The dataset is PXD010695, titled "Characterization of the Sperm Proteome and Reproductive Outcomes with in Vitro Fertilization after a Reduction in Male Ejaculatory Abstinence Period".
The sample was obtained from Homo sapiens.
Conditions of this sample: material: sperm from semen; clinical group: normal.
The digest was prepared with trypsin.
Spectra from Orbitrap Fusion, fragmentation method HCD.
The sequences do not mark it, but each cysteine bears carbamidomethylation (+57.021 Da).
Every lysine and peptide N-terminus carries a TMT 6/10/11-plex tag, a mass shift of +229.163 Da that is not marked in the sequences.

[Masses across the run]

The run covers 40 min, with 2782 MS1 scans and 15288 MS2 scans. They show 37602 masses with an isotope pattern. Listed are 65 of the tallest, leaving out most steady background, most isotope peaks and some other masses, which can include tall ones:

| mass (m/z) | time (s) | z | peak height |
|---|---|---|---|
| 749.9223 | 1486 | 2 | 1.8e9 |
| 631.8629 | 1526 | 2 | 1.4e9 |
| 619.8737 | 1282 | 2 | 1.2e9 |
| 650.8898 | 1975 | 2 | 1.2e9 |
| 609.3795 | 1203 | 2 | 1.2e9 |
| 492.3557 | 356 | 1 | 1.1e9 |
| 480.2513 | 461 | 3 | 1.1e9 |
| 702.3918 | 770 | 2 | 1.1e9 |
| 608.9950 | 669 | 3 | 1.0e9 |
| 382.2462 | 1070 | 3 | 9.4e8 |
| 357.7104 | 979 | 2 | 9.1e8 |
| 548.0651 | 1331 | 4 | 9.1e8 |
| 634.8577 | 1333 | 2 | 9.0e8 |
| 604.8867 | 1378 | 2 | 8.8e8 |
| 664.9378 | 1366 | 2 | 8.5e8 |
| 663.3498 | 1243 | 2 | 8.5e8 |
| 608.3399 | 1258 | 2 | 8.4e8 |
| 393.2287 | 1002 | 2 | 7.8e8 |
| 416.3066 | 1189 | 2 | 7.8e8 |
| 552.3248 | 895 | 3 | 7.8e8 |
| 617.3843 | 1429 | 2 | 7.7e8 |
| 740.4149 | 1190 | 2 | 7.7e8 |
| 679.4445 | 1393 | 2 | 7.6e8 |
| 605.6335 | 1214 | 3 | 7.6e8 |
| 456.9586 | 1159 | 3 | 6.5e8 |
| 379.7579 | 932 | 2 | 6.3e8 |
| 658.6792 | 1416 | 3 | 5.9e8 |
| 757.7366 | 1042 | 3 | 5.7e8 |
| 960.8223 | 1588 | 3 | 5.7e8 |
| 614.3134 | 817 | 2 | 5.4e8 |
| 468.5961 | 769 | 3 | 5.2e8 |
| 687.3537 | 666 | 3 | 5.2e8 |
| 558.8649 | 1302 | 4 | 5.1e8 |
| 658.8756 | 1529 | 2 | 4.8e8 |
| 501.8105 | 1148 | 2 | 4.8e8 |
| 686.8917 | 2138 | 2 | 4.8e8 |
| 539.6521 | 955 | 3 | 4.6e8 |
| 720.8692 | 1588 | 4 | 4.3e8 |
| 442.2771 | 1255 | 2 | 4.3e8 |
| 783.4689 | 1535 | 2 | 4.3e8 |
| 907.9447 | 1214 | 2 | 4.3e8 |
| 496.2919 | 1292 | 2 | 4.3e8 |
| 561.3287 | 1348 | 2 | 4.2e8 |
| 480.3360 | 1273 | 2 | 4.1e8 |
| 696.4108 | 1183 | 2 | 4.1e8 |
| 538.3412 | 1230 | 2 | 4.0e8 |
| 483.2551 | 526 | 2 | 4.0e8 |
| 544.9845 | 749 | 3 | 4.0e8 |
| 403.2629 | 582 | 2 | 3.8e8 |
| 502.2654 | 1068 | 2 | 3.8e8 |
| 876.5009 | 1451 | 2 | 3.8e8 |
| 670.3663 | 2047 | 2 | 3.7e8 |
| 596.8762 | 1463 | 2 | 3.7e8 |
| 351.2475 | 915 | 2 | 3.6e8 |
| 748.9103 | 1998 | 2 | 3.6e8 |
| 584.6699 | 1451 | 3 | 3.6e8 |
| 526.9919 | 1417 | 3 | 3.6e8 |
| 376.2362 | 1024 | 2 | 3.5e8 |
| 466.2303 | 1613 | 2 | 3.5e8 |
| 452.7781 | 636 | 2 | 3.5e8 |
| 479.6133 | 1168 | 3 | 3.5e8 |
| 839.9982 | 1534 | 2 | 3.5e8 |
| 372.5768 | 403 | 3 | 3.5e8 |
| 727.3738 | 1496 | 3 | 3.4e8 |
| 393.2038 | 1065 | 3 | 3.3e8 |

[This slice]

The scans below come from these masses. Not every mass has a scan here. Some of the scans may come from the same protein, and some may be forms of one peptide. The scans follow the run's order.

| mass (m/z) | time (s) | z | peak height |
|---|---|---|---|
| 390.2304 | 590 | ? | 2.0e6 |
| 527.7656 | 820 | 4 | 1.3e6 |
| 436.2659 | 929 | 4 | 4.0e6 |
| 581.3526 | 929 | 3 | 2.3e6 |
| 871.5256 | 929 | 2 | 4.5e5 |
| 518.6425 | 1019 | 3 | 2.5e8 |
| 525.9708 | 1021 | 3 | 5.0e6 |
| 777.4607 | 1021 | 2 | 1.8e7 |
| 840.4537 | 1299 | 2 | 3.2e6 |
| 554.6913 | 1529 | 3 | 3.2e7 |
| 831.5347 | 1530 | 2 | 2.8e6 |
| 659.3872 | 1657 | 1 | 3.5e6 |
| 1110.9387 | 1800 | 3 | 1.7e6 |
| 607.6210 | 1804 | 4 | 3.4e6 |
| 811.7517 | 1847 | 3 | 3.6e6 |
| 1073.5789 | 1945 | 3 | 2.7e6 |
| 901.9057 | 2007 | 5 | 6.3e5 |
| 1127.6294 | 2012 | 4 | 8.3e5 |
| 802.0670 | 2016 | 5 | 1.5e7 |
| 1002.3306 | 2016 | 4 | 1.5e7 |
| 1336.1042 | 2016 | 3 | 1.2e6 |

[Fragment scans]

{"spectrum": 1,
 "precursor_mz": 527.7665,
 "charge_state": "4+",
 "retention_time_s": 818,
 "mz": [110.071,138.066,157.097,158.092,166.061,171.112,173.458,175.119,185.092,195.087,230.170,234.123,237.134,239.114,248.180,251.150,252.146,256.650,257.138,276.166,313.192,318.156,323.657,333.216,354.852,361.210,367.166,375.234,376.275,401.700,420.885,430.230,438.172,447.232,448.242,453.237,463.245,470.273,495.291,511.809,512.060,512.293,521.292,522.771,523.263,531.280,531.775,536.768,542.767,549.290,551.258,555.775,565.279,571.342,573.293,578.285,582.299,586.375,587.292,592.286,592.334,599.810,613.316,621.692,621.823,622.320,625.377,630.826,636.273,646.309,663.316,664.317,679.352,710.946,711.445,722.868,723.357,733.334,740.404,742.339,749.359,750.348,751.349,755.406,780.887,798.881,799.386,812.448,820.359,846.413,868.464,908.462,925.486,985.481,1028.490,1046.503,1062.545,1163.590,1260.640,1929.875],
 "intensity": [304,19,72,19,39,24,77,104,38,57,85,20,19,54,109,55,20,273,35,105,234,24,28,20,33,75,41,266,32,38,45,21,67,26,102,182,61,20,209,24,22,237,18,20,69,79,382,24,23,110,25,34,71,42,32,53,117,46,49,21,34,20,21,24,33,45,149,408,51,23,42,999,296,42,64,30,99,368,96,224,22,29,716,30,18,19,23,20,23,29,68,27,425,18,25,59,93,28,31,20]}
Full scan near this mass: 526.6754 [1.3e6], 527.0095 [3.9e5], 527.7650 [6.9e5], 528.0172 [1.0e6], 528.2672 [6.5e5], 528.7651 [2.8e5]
Possible identities:
1. MSTDSPPTHGQDIHVTR 99%
From: Spermatogenesis-associated protein 19, mitochondrial (SPATA19, Q7Z5L4)
Peak annotations: [(664.32, "b4"), (751.35, "b5"), (925.49, "y8"), (630.83, "y11²⁺"), (531.78, "y9²⁺"), (733.33, "b5-H2O"), (110.07, "imm(H)"), (679.35, "y12²⁺"), (256.65, "y4²⁺"), (375.23, "y3"), (512.29, "y4"), (313.19, "y5²⁺"), (742.34, "b12²⁺"), (453.24, "y12³⁺"), (625.38, "y5"), (582.30, "y10²⁺"), (549.29, "b3"), (276.17, "y2"), (175.12, "y1"), (448.24, "b2"), (723.36, "a5"), (740.40, "y6"), (1062.55, "y9"), (230.17, "cleaved tag"), (531.28, "b3-H2O"), (361.21, "b1"), (157.10, "internal-SP-CO"), (523.26, "parent-H2O⁴⁺"), (868.46, "y7"), (438.17, "internal-HGQD"), (463.25, "y8²⁺"), (1046.50, "b8"), (195.09, "internal-HG"), (251.15, "internal-IH"), (239.11, "internal-TH"), (636.27, "internal-PTHGQD"), (420.89, "y11³⁺"), (622.32, "y11-H2O²⁺ M+1"), (185.09, "internal-SP"), (621.82, "y11-H2O²⁺"), (354.85, "y9³⁺"), (573.29, "y10-H2O²⁺"), (1260.64, "y11"), (722.87, "y13²⁺"), (1163.59, "y10"), (908.46, "y8-NH3"), (1028.49, "b8-H2O"), (799.39, "b13²⁺ M+1"), (646.31, "b4-H2O"), (592.29, "b9²⁺"), (430.23, "b2-H2O"), (333.22, "a1"), (522.77, "y9-H2O²⁺"), (158.09, "y1-NH3"), (237.13, "internal-HV"), (798.88, "b13²⁺"), (521.29, "a3")]

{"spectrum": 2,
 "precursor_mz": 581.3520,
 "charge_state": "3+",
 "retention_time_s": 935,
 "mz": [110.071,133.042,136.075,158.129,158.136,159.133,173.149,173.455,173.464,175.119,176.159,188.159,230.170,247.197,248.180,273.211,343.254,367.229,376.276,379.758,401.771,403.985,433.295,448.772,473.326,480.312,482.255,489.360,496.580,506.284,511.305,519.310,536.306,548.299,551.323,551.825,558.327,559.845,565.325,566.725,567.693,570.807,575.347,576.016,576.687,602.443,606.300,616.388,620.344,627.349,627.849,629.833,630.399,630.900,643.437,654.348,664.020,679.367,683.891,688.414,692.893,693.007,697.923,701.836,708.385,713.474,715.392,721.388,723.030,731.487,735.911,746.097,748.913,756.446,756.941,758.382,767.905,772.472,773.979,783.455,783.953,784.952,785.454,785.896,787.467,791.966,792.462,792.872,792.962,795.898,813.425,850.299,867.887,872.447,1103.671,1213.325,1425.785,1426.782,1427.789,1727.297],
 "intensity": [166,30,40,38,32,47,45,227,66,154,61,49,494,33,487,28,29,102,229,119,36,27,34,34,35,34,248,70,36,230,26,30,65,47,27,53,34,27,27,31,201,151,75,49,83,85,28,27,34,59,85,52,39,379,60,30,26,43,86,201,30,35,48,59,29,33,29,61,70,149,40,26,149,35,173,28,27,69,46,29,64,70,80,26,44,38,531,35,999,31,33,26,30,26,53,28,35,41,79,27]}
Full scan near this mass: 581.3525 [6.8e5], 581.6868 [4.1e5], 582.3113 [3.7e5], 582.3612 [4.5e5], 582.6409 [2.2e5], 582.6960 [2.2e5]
Possible identities:
1. HDGKDEIIK 99%
From: Cytoplasmic FMR1-interacting protein 1 (CYFIP1, Q7L576)
Peak annotations: [(230.17, "cleaved tag"), (630.90, "y7²⁺"), (482.26, "b2"), (506.28, "b5²⁺"), (376.28, "y1"), (688.41, "y8²⁺"), (110.07, "imm(H)"), (570.81, "b6²⁺"), (731.49, "y4"), (367.23, "b1"), (683.89, "b8²⁺"), (602.44, "y3"), (627.85, "b7²⁺ M+1"), (575.35, "parent-H2O³⁺"), (489.36, "y2"), (627.35, "b7²⁺"), (448.77, "b4²⁺"), (713.47, "y4-H2O")]

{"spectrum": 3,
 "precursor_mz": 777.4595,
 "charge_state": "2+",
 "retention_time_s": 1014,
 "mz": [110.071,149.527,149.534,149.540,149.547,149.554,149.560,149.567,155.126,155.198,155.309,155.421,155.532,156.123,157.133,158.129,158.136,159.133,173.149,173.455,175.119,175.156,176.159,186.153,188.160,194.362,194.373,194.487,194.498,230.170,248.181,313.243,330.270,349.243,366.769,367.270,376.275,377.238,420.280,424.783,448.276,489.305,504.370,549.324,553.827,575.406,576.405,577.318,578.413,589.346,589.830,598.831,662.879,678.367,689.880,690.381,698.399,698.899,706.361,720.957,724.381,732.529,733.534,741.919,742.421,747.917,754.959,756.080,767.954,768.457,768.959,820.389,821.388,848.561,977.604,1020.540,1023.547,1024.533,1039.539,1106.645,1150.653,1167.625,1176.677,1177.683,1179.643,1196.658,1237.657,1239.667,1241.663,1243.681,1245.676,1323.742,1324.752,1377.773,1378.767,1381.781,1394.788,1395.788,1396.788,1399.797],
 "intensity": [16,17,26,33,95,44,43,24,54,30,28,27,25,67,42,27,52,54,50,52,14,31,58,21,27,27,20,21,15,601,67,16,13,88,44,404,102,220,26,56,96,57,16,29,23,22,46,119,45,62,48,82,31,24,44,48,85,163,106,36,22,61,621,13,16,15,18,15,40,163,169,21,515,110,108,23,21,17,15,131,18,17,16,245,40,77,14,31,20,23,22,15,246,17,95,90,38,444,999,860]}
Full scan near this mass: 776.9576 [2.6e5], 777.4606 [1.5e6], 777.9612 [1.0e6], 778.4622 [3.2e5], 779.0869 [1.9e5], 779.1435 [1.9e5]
Possible identities:
1. FAEEDKK 99%
From: Endoplasmic reticulum chaperone BiP (HSPA5, P11021)
Peak annotations: [(733.53, "y2"), (230.17, "cleaved tag"), (821.39, "b5"), (1177.68, "y6"), (377.24, "b1"), (768.96, "parent-H2O²⁺ M+1"), (768.46, "parent-H2O²⁺"), (1106.65, "y5"), (577.32, "b3"), (848.56, "y3"), (977.60, "y4"), (706.36, "b4"), (376.28, "y1"), (448.28, "b2"), (349.24, "a1"), (589.35, "y6²⁺"), (489.31, "y4²⁺"), (589.83, "b6²⁺"), (549.32, "a3"), (420.28, "a2"), (678.37, "a4"), (553.83, "y5²⁺")]

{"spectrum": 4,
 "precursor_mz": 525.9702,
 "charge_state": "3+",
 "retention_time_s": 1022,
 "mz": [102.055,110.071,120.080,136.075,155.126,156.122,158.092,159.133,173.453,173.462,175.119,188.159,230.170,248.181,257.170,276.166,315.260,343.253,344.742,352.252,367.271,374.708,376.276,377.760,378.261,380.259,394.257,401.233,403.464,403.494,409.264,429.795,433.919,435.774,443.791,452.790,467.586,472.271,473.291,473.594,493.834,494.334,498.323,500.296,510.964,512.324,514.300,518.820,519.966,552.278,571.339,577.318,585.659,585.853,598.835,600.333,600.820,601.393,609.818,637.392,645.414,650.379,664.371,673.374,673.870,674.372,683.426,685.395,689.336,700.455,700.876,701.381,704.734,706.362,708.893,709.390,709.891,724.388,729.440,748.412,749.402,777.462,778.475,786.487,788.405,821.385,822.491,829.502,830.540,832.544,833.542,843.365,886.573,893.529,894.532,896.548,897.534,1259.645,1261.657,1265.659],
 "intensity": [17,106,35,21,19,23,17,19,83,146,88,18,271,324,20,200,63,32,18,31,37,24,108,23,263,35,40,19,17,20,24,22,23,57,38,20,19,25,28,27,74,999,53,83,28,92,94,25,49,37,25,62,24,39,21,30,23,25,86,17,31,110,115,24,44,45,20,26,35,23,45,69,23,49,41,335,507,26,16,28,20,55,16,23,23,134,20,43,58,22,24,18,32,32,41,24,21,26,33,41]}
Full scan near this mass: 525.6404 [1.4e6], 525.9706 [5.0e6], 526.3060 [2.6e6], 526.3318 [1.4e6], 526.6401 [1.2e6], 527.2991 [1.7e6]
Possible identities:
1. FAEEDKK, carrying a sodium ion in place of a proton (+21.982 Da) at an undetermined site 40%
From: Endoplasmic reticulum chaperone BiP (HSPA5, P11021), if the peptide is right
Peak annotations: [(230.17, "cleaved tag"), (376.28, "y1"), (500.30, "y4²⁺"), (577.32, "b3"), (435.77, "y3²⁺"), (519.97, "parent-H2O³⁺"), (706.36, "b4"), (367.27, "y2²⁺"), (120.08, "imm(F)"), (600.33, "y6²⁺"), (600.82, "b6²⁺"), (843.37, "b5"), (102.06, "imm(E)")]

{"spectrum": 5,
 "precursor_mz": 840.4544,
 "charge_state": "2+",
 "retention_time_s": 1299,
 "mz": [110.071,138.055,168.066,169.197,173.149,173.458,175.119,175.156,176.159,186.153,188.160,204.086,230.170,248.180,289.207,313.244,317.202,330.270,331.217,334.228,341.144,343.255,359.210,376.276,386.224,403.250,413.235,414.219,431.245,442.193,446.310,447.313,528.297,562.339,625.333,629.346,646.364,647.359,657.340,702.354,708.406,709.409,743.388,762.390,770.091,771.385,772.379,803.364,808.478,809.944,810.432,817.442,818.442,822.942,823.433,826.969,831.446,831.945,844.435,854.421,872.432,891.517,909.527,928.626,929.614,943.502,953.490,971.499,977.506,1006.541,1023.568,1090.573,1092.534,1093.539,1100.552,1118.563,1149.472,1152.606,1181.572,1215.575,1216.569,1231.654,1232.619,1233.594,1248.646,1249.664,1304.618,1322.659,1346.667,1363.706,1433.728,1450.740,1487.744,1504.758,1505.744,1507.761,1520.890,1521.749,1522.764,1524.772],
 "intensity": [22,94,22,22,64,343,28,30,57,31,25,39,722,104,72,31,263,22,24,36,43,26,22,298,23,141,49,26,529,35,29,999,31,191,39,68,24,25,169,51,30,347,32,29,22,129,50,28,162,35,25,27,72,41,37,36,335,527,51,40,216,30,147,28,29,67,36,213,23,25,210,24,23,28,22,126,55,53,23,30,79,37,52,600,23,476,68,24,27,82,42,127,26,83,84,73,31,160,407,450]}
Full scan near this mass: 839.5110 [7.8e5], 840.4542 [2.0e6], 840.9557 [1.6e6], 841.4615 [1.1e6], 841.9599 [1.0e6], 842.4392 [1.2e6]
Possible identities:
1. SNPENTVFDAK 99%
From: Endoplasmic reticulum chaperone BiP (HSPA5, P11021)
Peak annotations: [(447.31, "y2"), (230.17, "cleaved tag"), (1233.59, "b9"), (431.25, "b2"), (831.95, "parent-NH3²⁺"), (1249.66, "y9"), (709.41, "y4"), (831.45, "parent-H2O²⁺"), (376.28, "y1"), (317.20, "b1"), (872.43, "b6"), (971.50, "b7"), (1023.57, "y7"), (562.34, "y3"), (657.34, "b4"), (808.48, "y5"), (909.53, "y6"), (403.25, "a2"), (771.39, "b5"), (1118.56, "b8"), (1363.71, "y10"), (1216.57, "b9-NH3"), (289.21, "a1"), (629.35, "a4"), (943.50, "a7"), (1152.61, "y8"), (844.44, "a6"), (413.24, "b2-H2O"), (341.14, "internal-NPE"), (854.42, "b6-H2O"), (625.33, "y9²⁺"), (1231.65, "y9-H2O"), (953.49, "b7-H2O"), (442.19, "internal-PENT"), (743.39, "a5"), (528.30, "b3"), (1215.58, "b9-H2O"), (891.52, "y6-H2O"), (1346.67, "y10-NH3"), (414.22, "b2-NH3"), (1006.54, "y7-NH3"), (1090.57, "a8"), (1100.55, "b8-H2O")]

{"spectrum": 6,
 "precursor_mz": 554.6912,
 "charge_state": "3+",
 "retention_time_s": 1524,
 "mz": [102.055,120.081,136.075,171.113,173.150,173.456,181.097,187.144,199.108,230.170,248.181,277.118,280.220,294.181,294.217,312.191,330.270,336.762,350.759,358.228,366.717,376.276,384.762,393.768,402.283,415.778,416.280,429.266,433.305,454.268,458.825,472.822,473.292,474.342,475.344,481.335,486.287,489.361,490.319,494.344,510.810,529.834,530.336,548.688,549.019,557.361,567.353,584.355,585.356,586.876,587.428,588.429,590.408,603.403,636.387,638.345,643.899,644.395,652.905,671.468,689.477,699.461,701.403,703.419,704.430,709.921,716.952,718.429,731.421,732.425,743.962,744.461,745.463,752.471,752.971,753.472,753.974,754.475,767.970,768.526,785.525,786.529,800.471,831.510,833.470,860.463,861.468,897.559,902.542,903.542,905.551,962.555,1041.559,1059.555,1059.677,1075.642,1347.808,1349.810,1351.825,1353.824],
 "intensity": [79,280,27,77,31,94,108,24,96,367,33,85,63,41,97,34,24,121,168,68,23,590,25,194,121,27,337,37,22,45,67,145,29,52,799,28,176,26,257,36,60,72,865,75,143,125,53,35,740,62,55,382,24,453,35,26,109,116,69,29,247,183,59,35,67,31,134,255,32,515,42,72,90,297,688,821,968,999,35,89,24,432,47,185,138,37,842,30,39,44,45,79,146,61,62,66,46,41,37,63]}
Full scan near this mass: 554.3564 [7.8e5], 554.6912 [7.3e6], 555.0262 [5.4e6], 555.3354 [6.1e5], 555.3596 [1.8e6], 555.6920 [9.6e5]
Possible identities:
1. KLMLDLNK 99%
From: Trifunctional enzyme subunit beta, mitochondrial (HADHB, P55084)
Peak annotations: [(530.34, "b5²⁺"), (376.28, "y1"), (603.40, "y3"), (230.17, "cleaved tag"), (416.28, "b3²⁺"), (490.32, "y2"), (718.43, "y4"), (831.51, "y5"), (350.76, "b2²⁺"), (472.82, "b4²⁺"), (549.02, "parent-NH3³⁺"), (644.40, "b7²⁺ M+1"), (643.90, "b7²⁺"), (294.22, "b1²⁺"), (962.56, "y6"), (548.69, "parent-H2O³⁺"), (1075.64, "y7"), (586.88, "b6²⁺"), (701.40, "y4-NH3"), (587.43, "b1"), (473.29, "y2-NH3")]

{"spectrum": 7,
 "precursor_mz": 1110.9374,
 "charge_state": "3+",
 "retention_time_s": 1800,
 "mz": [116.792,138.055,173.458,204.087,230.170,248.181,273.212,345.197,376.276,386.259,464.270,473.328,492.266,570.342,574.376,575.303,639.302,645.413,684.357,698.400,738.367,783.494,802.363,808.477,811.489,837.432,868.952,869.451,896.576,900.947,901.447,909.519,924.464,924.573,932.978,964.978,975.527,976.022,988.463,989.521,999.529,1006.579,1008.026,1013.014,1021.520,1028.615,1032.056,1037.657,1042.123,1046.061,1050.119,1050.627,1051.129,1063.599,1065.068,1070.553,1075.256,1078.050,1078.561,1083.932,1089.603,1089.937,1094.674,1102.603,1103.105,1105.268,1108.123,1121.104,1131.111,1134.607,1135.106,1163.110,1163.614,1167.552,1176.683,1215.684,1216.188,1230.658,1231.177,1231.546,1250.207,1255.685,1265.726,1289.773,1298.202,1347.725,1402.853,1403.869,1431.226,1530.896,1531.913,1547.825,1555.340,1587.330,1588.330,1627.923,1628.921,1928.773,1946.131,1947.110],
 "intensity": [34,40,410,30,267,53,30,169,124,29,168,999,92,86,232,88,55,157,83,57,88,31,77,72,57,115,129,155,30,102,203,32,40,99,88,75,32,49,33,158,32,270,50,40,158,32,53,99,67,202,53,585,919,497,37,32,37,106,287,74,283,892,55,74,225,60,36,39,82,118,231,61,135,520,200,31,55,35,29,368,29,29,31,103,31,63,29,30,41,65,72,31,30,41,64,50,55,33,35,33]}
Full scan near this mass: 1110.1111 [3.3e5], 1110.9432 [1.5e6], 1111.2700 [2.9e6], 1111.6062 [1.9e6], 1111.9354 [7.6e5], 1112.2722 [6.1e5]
Possible identities:
1. DFM[+15.9949]YVSQDPKDQLLLGPTYATPK 99%
From: Trifunctional enzyme subunit beta, mitochondrial (HADHB, P55084)
Peak annotations: [(473.33, "y2"), (1051.13, "y15²⁺ M+1"), (1089.94, "parent-CH4SO³⁺ M+1"), (1050.63, "y15²⁺"), (1167.55, "b8-CH4SO"), (1063.60, "y8"), (1231.55, "b8"), (1089.60, "parent-CH4SO³⁺"), (1006.58, "y7"), (230.17, "cleaved tag"), (574.38, "y3"), (1135.11, "b15²⁺ M+1"), (901.45, "b11²⁺ M+1"), (1176.68, "y9"), (345.20, "b1"), (464.27, "a2"), (1021.52, "b13²⁺"), (645.41, "y4"), (1163.61, "b16²⁺ M+1"), (376.28, "y1"), (1134.61, "b15²⁺"), (837.43, "b5-CH4SO"), (1078.05, "b14²⁺"), (1289.77, "y10"), (900.95, "b11²⁺"), (924.57, "internal-PKDQLL"), (492.27, "b2"), (575.30, "b3-CH4SO"), (738.37, "b4-CH4SO"), (570.34, "internal-DPK"), (802.36, "b4"), (964.98, "b12²⁺"), (808.48, "y5"), (1042.12, "y15-NH3²⁺"), (1530.90, "y12"), (1163.11, "b16²⁺"), (1105.27, "parent-NH3³⁺"), (698.40, "internal-QDPK"), (811.49, "internal-PKDQL"), (1628.92, "y13-NH3"), (639.30, "b3"), (1216.19, "y18²⁺ M+1"), (1627.92, "y13-H2O"), (1013.01, "b13-NH3²⁺"), (924.46, "b6-CH4SO"), (988.46, "b6"), (909.52, "y6"), (1215.68, "y18²⁺"), (1402.85, "y11")]

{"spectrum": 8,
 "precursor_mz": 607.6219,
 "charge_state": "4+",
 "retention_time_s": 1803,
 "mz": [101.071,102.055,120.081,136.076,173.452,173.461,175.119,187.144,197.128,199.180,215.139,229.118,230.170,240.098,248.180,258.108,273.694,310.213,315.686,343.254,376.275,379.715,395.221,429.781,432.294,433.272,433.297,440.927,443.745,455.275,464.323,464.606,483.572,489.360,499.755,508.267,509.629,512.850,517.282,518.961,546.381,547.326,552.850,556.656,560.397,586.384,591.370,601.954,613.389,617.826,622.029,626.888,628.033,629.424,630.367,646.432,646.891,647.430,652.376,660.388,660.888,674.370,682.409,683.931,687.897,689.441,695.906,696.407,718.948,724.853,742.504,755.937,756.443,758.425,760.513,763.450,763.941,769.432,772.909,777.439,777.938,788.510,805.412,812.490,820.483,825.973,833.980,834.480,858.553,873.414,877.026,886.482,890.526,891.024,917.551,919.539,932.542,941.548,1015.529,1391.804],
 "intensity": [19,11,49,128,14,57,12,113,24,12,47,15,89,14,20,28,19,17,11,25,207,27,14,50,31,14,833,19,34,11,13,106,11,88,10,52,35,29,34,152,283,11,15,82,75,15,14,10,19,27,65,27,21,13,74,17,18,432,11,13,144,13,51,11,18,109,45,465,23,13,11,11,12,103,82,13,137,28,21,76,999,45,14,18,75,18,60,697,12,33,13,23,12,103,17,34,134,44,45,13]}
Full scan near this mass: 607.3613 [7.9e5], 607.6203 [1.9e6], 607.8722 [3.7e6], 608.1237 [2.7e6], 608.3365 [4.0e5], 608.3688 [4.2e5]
Possible identities:
1. RKDFVSEAYLITLGK 60%
2. RKDFVSEAYLLTLGK 35%
The sequence fits with Ile and with Leu.
From: Cytoplasmic FMR1-interacting protein 1 (CYFIP1, Q7L576) (or a close relative)
Peak annotations (best match): [(777.94, "b9²⁺"), (433.30, "y2"), (834.48, "b10²⁺"), (696.41, "b8²⁺"), (647.43, "y4"), (546.38, "y3"), (376.28, "y1"), (518.96, "b9³⁺"), (660.89, "b7²⁺"), (932.54, "b12-H2O²⁺"), (136.08, "imm(Y)"), (187.14, "internal-IT-CO"), (464.61, "b8³⁺"), (891.02, "b11²⁺"), (230.17, "cleaved tag"), (556.66, "b10³⁺"), (760.51, "y5"), (429.78, "b3²⁺"), (120.08, "imm(F)"), (215.14, "internal-IT"), (941.55, "b12²⁺"), (769.43, "b9-NH3²⁺"), (197.13, "internal-IT-H2O"), (628.03, "b12³⁺"), (440.93, "b7³⁺"), (273.69, "y3²⁺"), (825.97, "b10-NH3²⁺"), (687.90, "b8-NH3²⁺"), (552.85, "b5²⁺"), (629.42, "y4-H2O"), (1391.80, "b8"), (858.55, "b3"), (652.38, "b7-NH3²⁺"), (102.06, "imm(E)"), (742.50, "y5-H2O")]

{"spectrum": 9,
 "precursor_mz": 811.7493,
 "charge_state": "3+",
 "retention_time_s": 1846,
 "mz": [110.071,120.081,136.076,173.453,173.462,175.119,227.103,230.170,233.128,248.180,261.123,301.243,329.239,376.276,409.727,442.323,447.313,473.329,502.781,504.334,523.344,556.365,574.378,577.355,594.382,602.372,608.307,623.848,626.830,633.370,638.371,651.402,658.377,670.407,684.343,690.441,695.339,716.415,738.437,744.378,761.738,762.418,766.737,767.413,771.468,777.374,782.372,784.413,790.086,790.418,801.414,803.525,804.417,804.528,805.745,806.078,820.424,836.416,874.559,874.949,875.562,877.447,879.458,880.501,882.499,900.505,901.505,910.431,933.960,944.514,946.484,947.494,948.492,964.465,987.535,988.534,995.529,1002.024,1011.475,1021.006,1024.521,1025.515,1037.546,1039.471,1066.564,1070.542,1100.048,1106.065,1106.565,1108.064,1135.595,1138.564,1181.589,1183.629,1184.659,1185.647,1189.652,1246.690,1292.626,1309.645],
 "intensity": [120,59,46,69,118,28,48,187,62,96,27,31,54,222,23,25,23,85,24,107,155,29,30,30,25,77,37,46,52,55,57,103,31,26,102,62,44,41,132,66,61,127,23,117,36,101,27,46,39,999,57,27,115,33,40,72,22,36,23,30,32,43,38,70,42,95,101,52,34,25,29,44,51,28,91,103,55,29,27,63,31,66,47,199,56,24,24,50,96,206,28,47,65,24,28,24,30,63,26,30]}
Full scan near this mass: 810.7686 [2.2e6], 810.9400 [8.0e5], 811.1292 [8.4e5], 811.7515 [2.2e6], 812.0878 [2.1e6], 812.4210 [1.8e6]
Possible identities:
1. IEWLESHQDADIEDFK 99%
From: Endoplasmic reticulum chaperone BiP (HSPA5, P11021)
Peak annotations: [(376.28, "y1"), (230.17, "cleaved tag"), (523.34, "y2"), (110.07, "imm(H)"), (767.41, "y4"), (684.34, "b9²⁺"), (777.37, "b11²⁺"), (901.51, "b5 M+1"), (900.51, "b5"), (987.54, "b6"), (806.08, "parent-NH3³⁺"), (880.50, "y5"), (1181.59, "y8"), (120.08, "imm(F)"), (638.37, "y3"), (1066.56, "y7"), (995.53, "y6"), (626.83, "b8²⁺"), (882.50, "b5-H2O"), (805.75, "parent-H2O³⁺"), (771.47, "b4"), (658.38, "b3"), (1309.65, "y9"), (1292.63, "y9-NH3")]
Apparently also in the isolation window: CAFSSQEPYFSYSGAFK/3 at m/z 812.07, with y3 594.38, b3 608.31, y4 651.40, b4 695.34, y5 738.44, b5 782.37, b6 910.43, y7 988.53, b7 1039.47, y8 1135.60

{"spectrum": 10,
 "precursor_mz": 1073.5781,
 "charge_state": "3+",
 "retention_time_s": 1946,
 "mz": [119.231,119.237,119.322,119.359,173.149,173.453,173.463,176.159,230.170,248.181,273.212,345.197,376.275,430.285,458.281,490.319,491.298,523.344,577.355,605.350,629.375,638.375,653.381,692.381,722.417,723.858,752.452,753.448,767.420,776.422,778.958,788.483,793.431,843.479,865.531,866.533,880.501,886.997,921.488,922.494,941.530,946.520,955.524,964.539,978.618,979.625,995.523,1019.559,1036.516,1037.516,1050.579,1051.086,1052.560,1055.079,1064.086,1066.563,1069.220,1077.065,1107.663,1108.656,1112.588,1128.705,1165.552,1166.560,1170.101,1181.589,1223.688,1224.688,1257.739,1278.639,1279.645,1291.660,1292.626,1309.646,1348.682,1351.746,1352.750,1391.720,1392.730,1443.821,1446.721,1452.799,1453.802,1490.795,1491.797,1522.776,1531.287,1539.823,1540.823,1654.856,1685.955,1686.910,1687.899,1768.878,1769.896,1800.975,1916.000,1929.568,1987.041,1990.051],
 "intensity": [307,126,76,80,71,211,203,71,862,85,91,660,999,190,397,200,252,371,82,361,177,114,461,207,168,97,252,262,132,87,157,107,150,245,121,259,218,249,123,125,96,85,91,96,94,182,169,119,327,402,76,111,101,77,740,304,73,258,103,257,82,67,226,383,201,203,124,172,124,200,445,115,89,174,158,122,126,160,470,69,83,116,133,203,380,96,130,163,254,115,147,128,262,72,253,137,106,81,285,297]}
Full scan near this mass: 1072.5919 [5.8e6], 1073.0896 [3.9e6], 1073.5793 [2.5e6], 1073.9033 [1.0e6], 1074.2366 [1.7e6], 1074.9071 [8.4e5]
Against scan 9, this peptide measures about 785.49 Da heavier. Recurring here: that scan's y2, y3, y4, y5, y6, y7, y8 and y9. Moved by the same mass, divided by the ion's charge: scan 9's b8²⁺ to 1019.56 (b13²⁺ here), b9²⁺ to 1077.07 (b14²⁺ here), b11²⁺ to 1170.10 (b16²⁺ here).
Possible identities:
1. AVEEKIEWLESHQDADIEDFK 90%
From: Endoplasmic reticulum chaperone BiP (HSPA5, P11021)
Peak annotations: [(376.28, "y1"), (230.17, "cleaved tag"), (523.34, "y2"), (1066.56, "y7"), (1077.07, "b14²⁺"), (887.00, "b11²⁺"), (843.48, "b10²⁺"), (880.50, "y5"), (1181.59, "y8"), (1170.10, "b16²⁺"), (629.38, "b7²⁺"), (1309.65, "y9"), (995.52, "y6"), (722.42, "b8²⁺"), (1348.68, "b19²⁺"), (778.96, "b9²⁺"), (1685.96, "b10"), (767.42, "y4"), (1257.74, "b7"), (1019.56, "b13²⁺"), (638.38, "y3"), (723.86, "y10²⁺"), (273.21, "a1"), (955.52, "b12²⁺"), (1292.63, "y9-NH3"), (946.52, "b12-H2O²⁺"), (1446.72, "y10"), (1112.59, "b15²⁺"), (1443.82, "b8"), (1128.71, "b6")]

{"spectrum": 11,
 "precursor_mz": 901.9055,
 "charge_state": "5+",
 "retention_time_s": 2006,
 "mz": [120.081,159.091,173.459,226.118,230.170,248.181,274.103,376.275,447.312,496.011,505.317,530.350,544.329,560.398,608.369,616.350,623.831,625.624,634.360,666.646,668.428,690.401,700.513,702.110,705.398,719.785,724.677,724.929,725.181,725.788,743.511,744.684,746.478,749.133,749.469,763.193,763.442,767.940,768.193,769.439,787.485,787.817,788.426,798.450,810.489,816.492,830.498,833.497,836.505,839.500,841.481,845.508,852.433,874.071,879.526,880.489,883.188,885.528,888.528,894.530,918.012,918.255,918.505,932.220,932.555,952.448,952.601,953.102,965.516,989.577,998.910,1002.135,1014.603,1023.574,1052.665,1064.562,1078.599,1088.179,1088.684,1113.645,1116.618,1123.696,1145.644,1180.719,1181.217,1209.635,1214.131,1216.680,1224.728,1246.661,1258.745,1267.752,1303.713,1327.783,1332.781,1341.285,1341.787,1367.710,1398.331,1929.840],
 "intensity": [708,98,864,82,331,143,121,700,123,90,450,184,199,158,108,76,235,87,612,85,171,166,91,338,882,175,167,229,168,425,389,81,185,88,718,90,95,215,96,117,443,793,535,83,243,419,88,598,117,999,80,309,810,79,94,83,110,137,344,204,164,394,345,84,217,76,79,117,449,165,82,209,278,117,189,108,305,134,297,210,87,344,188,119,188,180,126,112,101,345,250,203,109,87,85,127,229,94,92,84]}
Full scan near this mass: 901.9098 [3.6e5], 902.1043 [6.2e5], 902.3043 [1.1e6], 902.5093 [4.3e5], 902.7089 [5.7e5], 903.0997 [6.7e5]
Possible identities:
1. LKPAFIKPYGTVTAANSSFLTDGASAMLIM[+15.9949]AEEK 99%
From: Trifunctional enzyme subunit beta, mitochondrial (HADHB, P55084)
Peak annotations: [(705.40, "y4"), (852.43, "y5"), (787.82, "b16³⁺ M+1"), (749.47, "b15³⁺"), (120.08, "imm(F)"), (376.28, "y1"), (634.36, "y3"), (505.32, "y2"), (965.52, "y6"), (787.49, "b16³⁺"), (725.79, "b14³⁺"), (816.49, "b17³⁺"), (743.51, "b7²⁺"), (1123.70, "b15²⁺"), (702.11, "b13³⁺"), (230.17, "cleaved tag"), (845.51, "b18³⁺"), (1078.60, "y7"), (1088.68, "b14²⁺ M+1"), (1014.60, "y7-CH4SO"), (1258.75, "b18-H2O²⁺"), (1341.79, "b19²⁺ M+1"), (932.56, "b20³⁺ M+1"), (1002.14, "b12²⁺"), (894.53, "b19³⁺"), (1267.75, "b18²⁺"), (1052.67, "b13²⁺"), (1145.64, "y8-CH4SO"), (1181.22, "b16²⁺ M+1"), (1209.64, "y8"), (668.43, "b12³⁺"), (1088.18, "b14²⁺"), (1341.29, "b19²⁺"), (274.10, "internal-TDG"), (1180.72, "b16²⁺"), (953.10, "b11²⁺ M+1"), (1216.68, "y9-CH4SO"), (1303.71, "y10-CH4SO"), (1367.71, "y10"), (700.51, "b2"), (496.01, "b7³⁺"), (1332.78, "b19-NH3²⁺"), (932.22, "b20³⁺"), (952.60, "b11²⁺"), (616.35, "y3-H2O")]

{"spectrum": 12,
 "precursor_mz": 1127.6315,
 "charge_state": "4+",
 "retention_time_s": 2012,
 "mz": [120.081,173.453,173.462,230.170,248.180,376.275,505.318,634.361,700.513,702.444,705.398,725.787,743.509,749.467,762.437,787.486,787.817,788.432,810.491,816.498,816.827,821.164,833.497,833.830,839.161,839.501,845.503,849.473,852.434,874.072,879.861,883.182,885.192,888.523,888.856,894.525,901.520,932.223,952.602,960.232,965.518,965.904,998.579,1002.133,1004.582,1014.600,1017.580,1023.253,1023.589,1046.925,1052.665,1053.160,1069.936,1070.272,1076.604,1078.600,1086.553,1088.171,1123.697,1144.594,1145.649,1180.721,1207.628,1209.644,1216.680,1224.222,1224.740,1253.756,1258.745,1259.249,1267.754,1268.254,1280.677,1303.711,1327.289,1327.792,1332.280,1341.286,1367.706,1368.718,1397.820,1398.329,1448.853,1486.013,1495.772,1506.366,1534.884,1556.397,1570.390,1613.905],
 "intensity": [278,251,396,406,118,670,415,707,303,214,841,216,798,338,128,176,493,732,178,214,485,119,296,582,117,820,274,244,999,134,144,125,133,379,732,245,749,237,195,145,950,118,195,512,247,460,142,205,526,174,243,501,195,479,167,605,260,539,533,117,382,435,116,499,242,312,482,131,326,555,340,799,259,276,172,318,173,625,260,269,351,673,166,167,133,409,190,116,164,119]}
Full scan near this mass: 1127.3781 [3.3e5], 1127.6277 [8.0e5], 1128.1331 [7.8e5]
Possible identities:
1. LKPAFIKPYGTVTAANSSFLTDGASAMLIM[+15.9949]AEEK as its M+2 isotope 95%
From: Trifunctional enzyme subunit beta, mitochondrial (HADHB, P55084)
Peak annotations: [(852.43, "y5"), (965.52, "y6"), (705.40, "y4"), (1268.25, "b18²⁺ M+1"), (743.51, "b7²⁺"), (901.52, "y6-CH4SO"), (788.43, "y5-CH4SO"), (634.36, "y3"), (1398.33, "b20²⁺ M+1"), (376.28, "y1"), (1341.29, "b19²⁺"), (1078.60, "y7"), (1259.25, "b18-NH3²⁺"), (1088.17, "b14²⁺"), (1123.70, "b15²⁺"), (1023.59, "b23³⁺ M+1"), (1002.13, "b12²⁺"), (1053.16, "b13²⁺ M+1"), (1209.64, "y8"), (787.82, "b16³⁺ M+1"), (816.83, "b17³⁺ M+1"), (1014.60, "y7-CH4SO"), (1180.72, "b16²⁺"), (505.32, "y2"), (230.17, "cleaved tag"), (1145.65, "y8-CH4SO"), (1397.82, "b20²⁺"), (1267.75, "b18²⁺"), (749.47, "b15³⁺"), (1258.75, "b18-H2O²⁺"), (700.51, "b2"), (120.08, "imm(F)"), (1303.71, "y10-CH4SO"), (845.50, "b18³⁺"), (1368.72, "y10 M+1"), (1367.71, "y10"), (1280.68, "y9"), (894.53, "b19³⁺"), (1052.67, "b13²⁺"), (1216.68, "y9-CH4SO"), (932.22, "b20³⁺"), (725.79, "b14³⁺"), (816.50, "b17³⁺"), (1023.25, "b23³⁺"), (952.60, "b11²⁺"), (787.49, "b16³⁺"), (1046.93, "b24³⁺"), (1332.28, "b19-H2O²⁺"), (1486.01, "b7"), (1495.77, "y12"), (965.90, "b21³⁺")]

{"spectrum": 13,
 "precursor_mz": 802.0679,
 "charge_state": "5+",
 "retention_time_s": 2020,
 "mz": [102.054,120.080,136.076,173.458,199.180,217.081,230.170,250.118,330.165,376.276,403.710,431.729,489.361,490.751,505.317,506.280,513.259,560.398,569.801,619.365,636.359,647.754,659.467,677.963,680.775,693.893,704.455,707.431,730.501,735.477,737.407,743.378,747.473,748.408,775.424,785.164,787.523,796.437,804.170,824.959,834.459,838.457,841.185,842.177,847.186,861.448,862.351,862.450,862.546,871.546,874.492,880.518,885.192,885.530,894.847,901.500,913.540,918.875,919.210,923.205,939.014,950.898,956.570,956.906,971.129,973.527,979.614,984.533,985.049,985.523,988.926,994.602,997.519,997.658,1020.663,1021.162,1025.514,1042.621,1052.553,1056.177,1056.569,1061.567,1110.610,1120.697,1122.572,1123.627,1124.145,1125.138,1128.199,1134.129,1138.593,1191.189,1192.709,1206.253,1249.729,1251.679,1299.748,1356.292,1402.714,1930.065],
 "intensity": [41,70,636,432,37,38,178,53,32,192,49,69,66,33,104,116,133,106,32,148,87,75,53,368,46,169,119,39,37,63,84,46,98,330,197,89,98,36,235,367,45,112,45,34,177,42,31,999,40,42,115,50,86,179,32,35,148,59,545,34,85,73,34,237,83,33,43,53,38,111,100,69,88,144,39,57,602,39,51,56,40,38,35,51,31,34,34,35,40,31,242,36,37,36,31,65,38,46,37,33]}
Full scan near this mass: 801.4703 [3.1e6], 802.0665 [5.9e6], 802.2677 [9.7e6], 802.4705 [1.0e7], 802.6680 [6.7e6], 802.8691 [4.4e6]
Possible identities:
1. EFLENYLLTDEGLEAVNKDKPLGAVALK 99%
From: Maltose/maltodextrin-binding periplasmic protein (malE, P0AEX9, Escherichia coli)
Peak annotations: [(862.45, "b5"), (136.08, "imm(Y)"), (1025.51, "b6"), (919.21, "y20³⁺"), (677.96, "y9²⁺"), (748.41, "b4"), (1138.59, "b7"), (956.91, "y21³⁺"), (804.17, "y17³⁺"), (376.28, "y1"), (885.53, "y19³⁺"), (230.17, "cleaved tag"), (847.19, "y18³⁺"), (619.37, "b3"), (997.66, "y8"), (704.46, "y14³⁺"), (506.28, "b2"), (560.40, "y3"), (787.52, "y6"), (747.47, "y15³⁺"), (785.16, "y16³⁺"), (997.52, "a6"), (971.13, "y12²⁺"), (647.75, "y12³⁺"), (120.08, "imm(F)"), (994.60, "y22³⁺"), (489.36, "y2"), (1251.68, "b8"), (735.48, "y10²⁺"), (1021.16, "y13²⁺ M+1"), (1056.18, "y14²⁺"), (659.47, "y4"), (1120.70, "y15²⁺"), (680.78, "y13³⁺"), (834.46, "a5"), (102.05, "imm(E)"), (1020.66, "y13²⁺"), (217.08, "internal-TD"), (730.50, "y5"), (1110.61, "a7"), (330.17, "internal-LTD")]

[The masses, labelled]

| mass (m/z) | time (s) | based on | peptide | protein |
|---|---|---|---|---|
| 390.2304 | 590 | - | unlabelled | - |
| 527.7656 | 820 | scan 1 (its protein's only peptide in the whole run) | MSTDSPPTHGQDIHVTR | SPATA19 (rests on one peptide) |
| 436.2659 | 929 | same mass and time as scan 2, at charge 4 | HDGKDEIIK | CYFIP1 |
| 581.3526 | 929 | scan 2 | HDGKDEIIK | CYFIP1 |
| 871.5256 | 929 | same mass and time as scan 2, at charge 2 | HDGKDEIIK | CYFIP1 |
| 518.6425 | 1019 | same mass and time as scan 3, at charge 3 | FAEEDKK | HSPA5 |
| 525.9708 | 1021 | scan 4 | FAEEDKK plus a sodium ion in place of a proton (+21.982 Da), site not determined (only a guess) | HSPA5, if the peptide is right |
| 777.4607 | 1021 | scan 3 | FAEEDKK | HSPA5 |
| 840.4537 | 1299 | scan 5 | SNPENTVFDAK | HSPA5 |
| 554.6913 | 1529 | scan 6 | KLMLDLNK | HADHB |
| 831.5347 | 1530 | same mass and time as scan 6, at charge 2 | KLMLDLNK | HADHB |
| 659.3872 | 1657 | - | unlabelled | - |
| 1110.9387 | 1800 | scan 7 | DFM[+15.9949]YVSQDPKDQLLLGPTYATPK | HADHB |
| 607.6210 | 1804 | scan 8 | RKDFVSEAYLITLGK (I or L uncertain) | CYFIP1 (or a close relative) |
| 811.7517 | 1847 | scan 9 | IEWLESHQDADIEDFK | HSPA5 |
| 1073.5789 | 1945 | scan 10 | AVEEKIEWLESHQDADIEDFK | HSPA5 |
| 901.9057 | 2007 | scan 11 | LKPAFIKPYGTVTAANSSFLTDGASAMLIM[+15.9949]AEEK | HADHB |
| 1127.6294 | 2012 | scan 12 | LKPAFIKPYGTVTAANSSFLTDGASAMLIM[+15.9949]AEEK as its M+2 isotope | HADHB |
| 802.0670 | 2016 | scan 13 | EFLENYLLTDEGLEAVNKDKPLGAVALK | malE |
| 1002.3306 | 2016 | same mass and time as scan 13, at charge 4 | EFLENYLLTDEGLEAVNKDKPLGAVALK | malE |
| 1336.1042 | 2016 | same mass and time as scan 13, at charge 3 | EFLENYLLTDEGLEAVNKDKPLGAVALK | malE |

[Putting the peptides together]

- Scans 2 and 8: 2 peptides of Cytoplasmic FMR1-interacting protein 1 (CYFIP1, Q7L576). These scans cover residues 149-163 and 1189-1197 of its 1253 residues. 1 of the peptides could also come from a close relative.
- Scans 3, 5, 9 and 10: 4 peptides of Endoplasmic reticulum chaperone BiP (HSPA5, P11021). These scans cover residues 86-96, 548-554 and 597-617 of its 654 residues. Scan 4 may belong here too.
- Scans 6, 7, 11 and 12: 3 peptides of Trifunctional enzyme subunit beta, mitochondrial (HADHB, P55084). These scans cover residues 181-188, 292-325 and 339-361 of its 474 residues.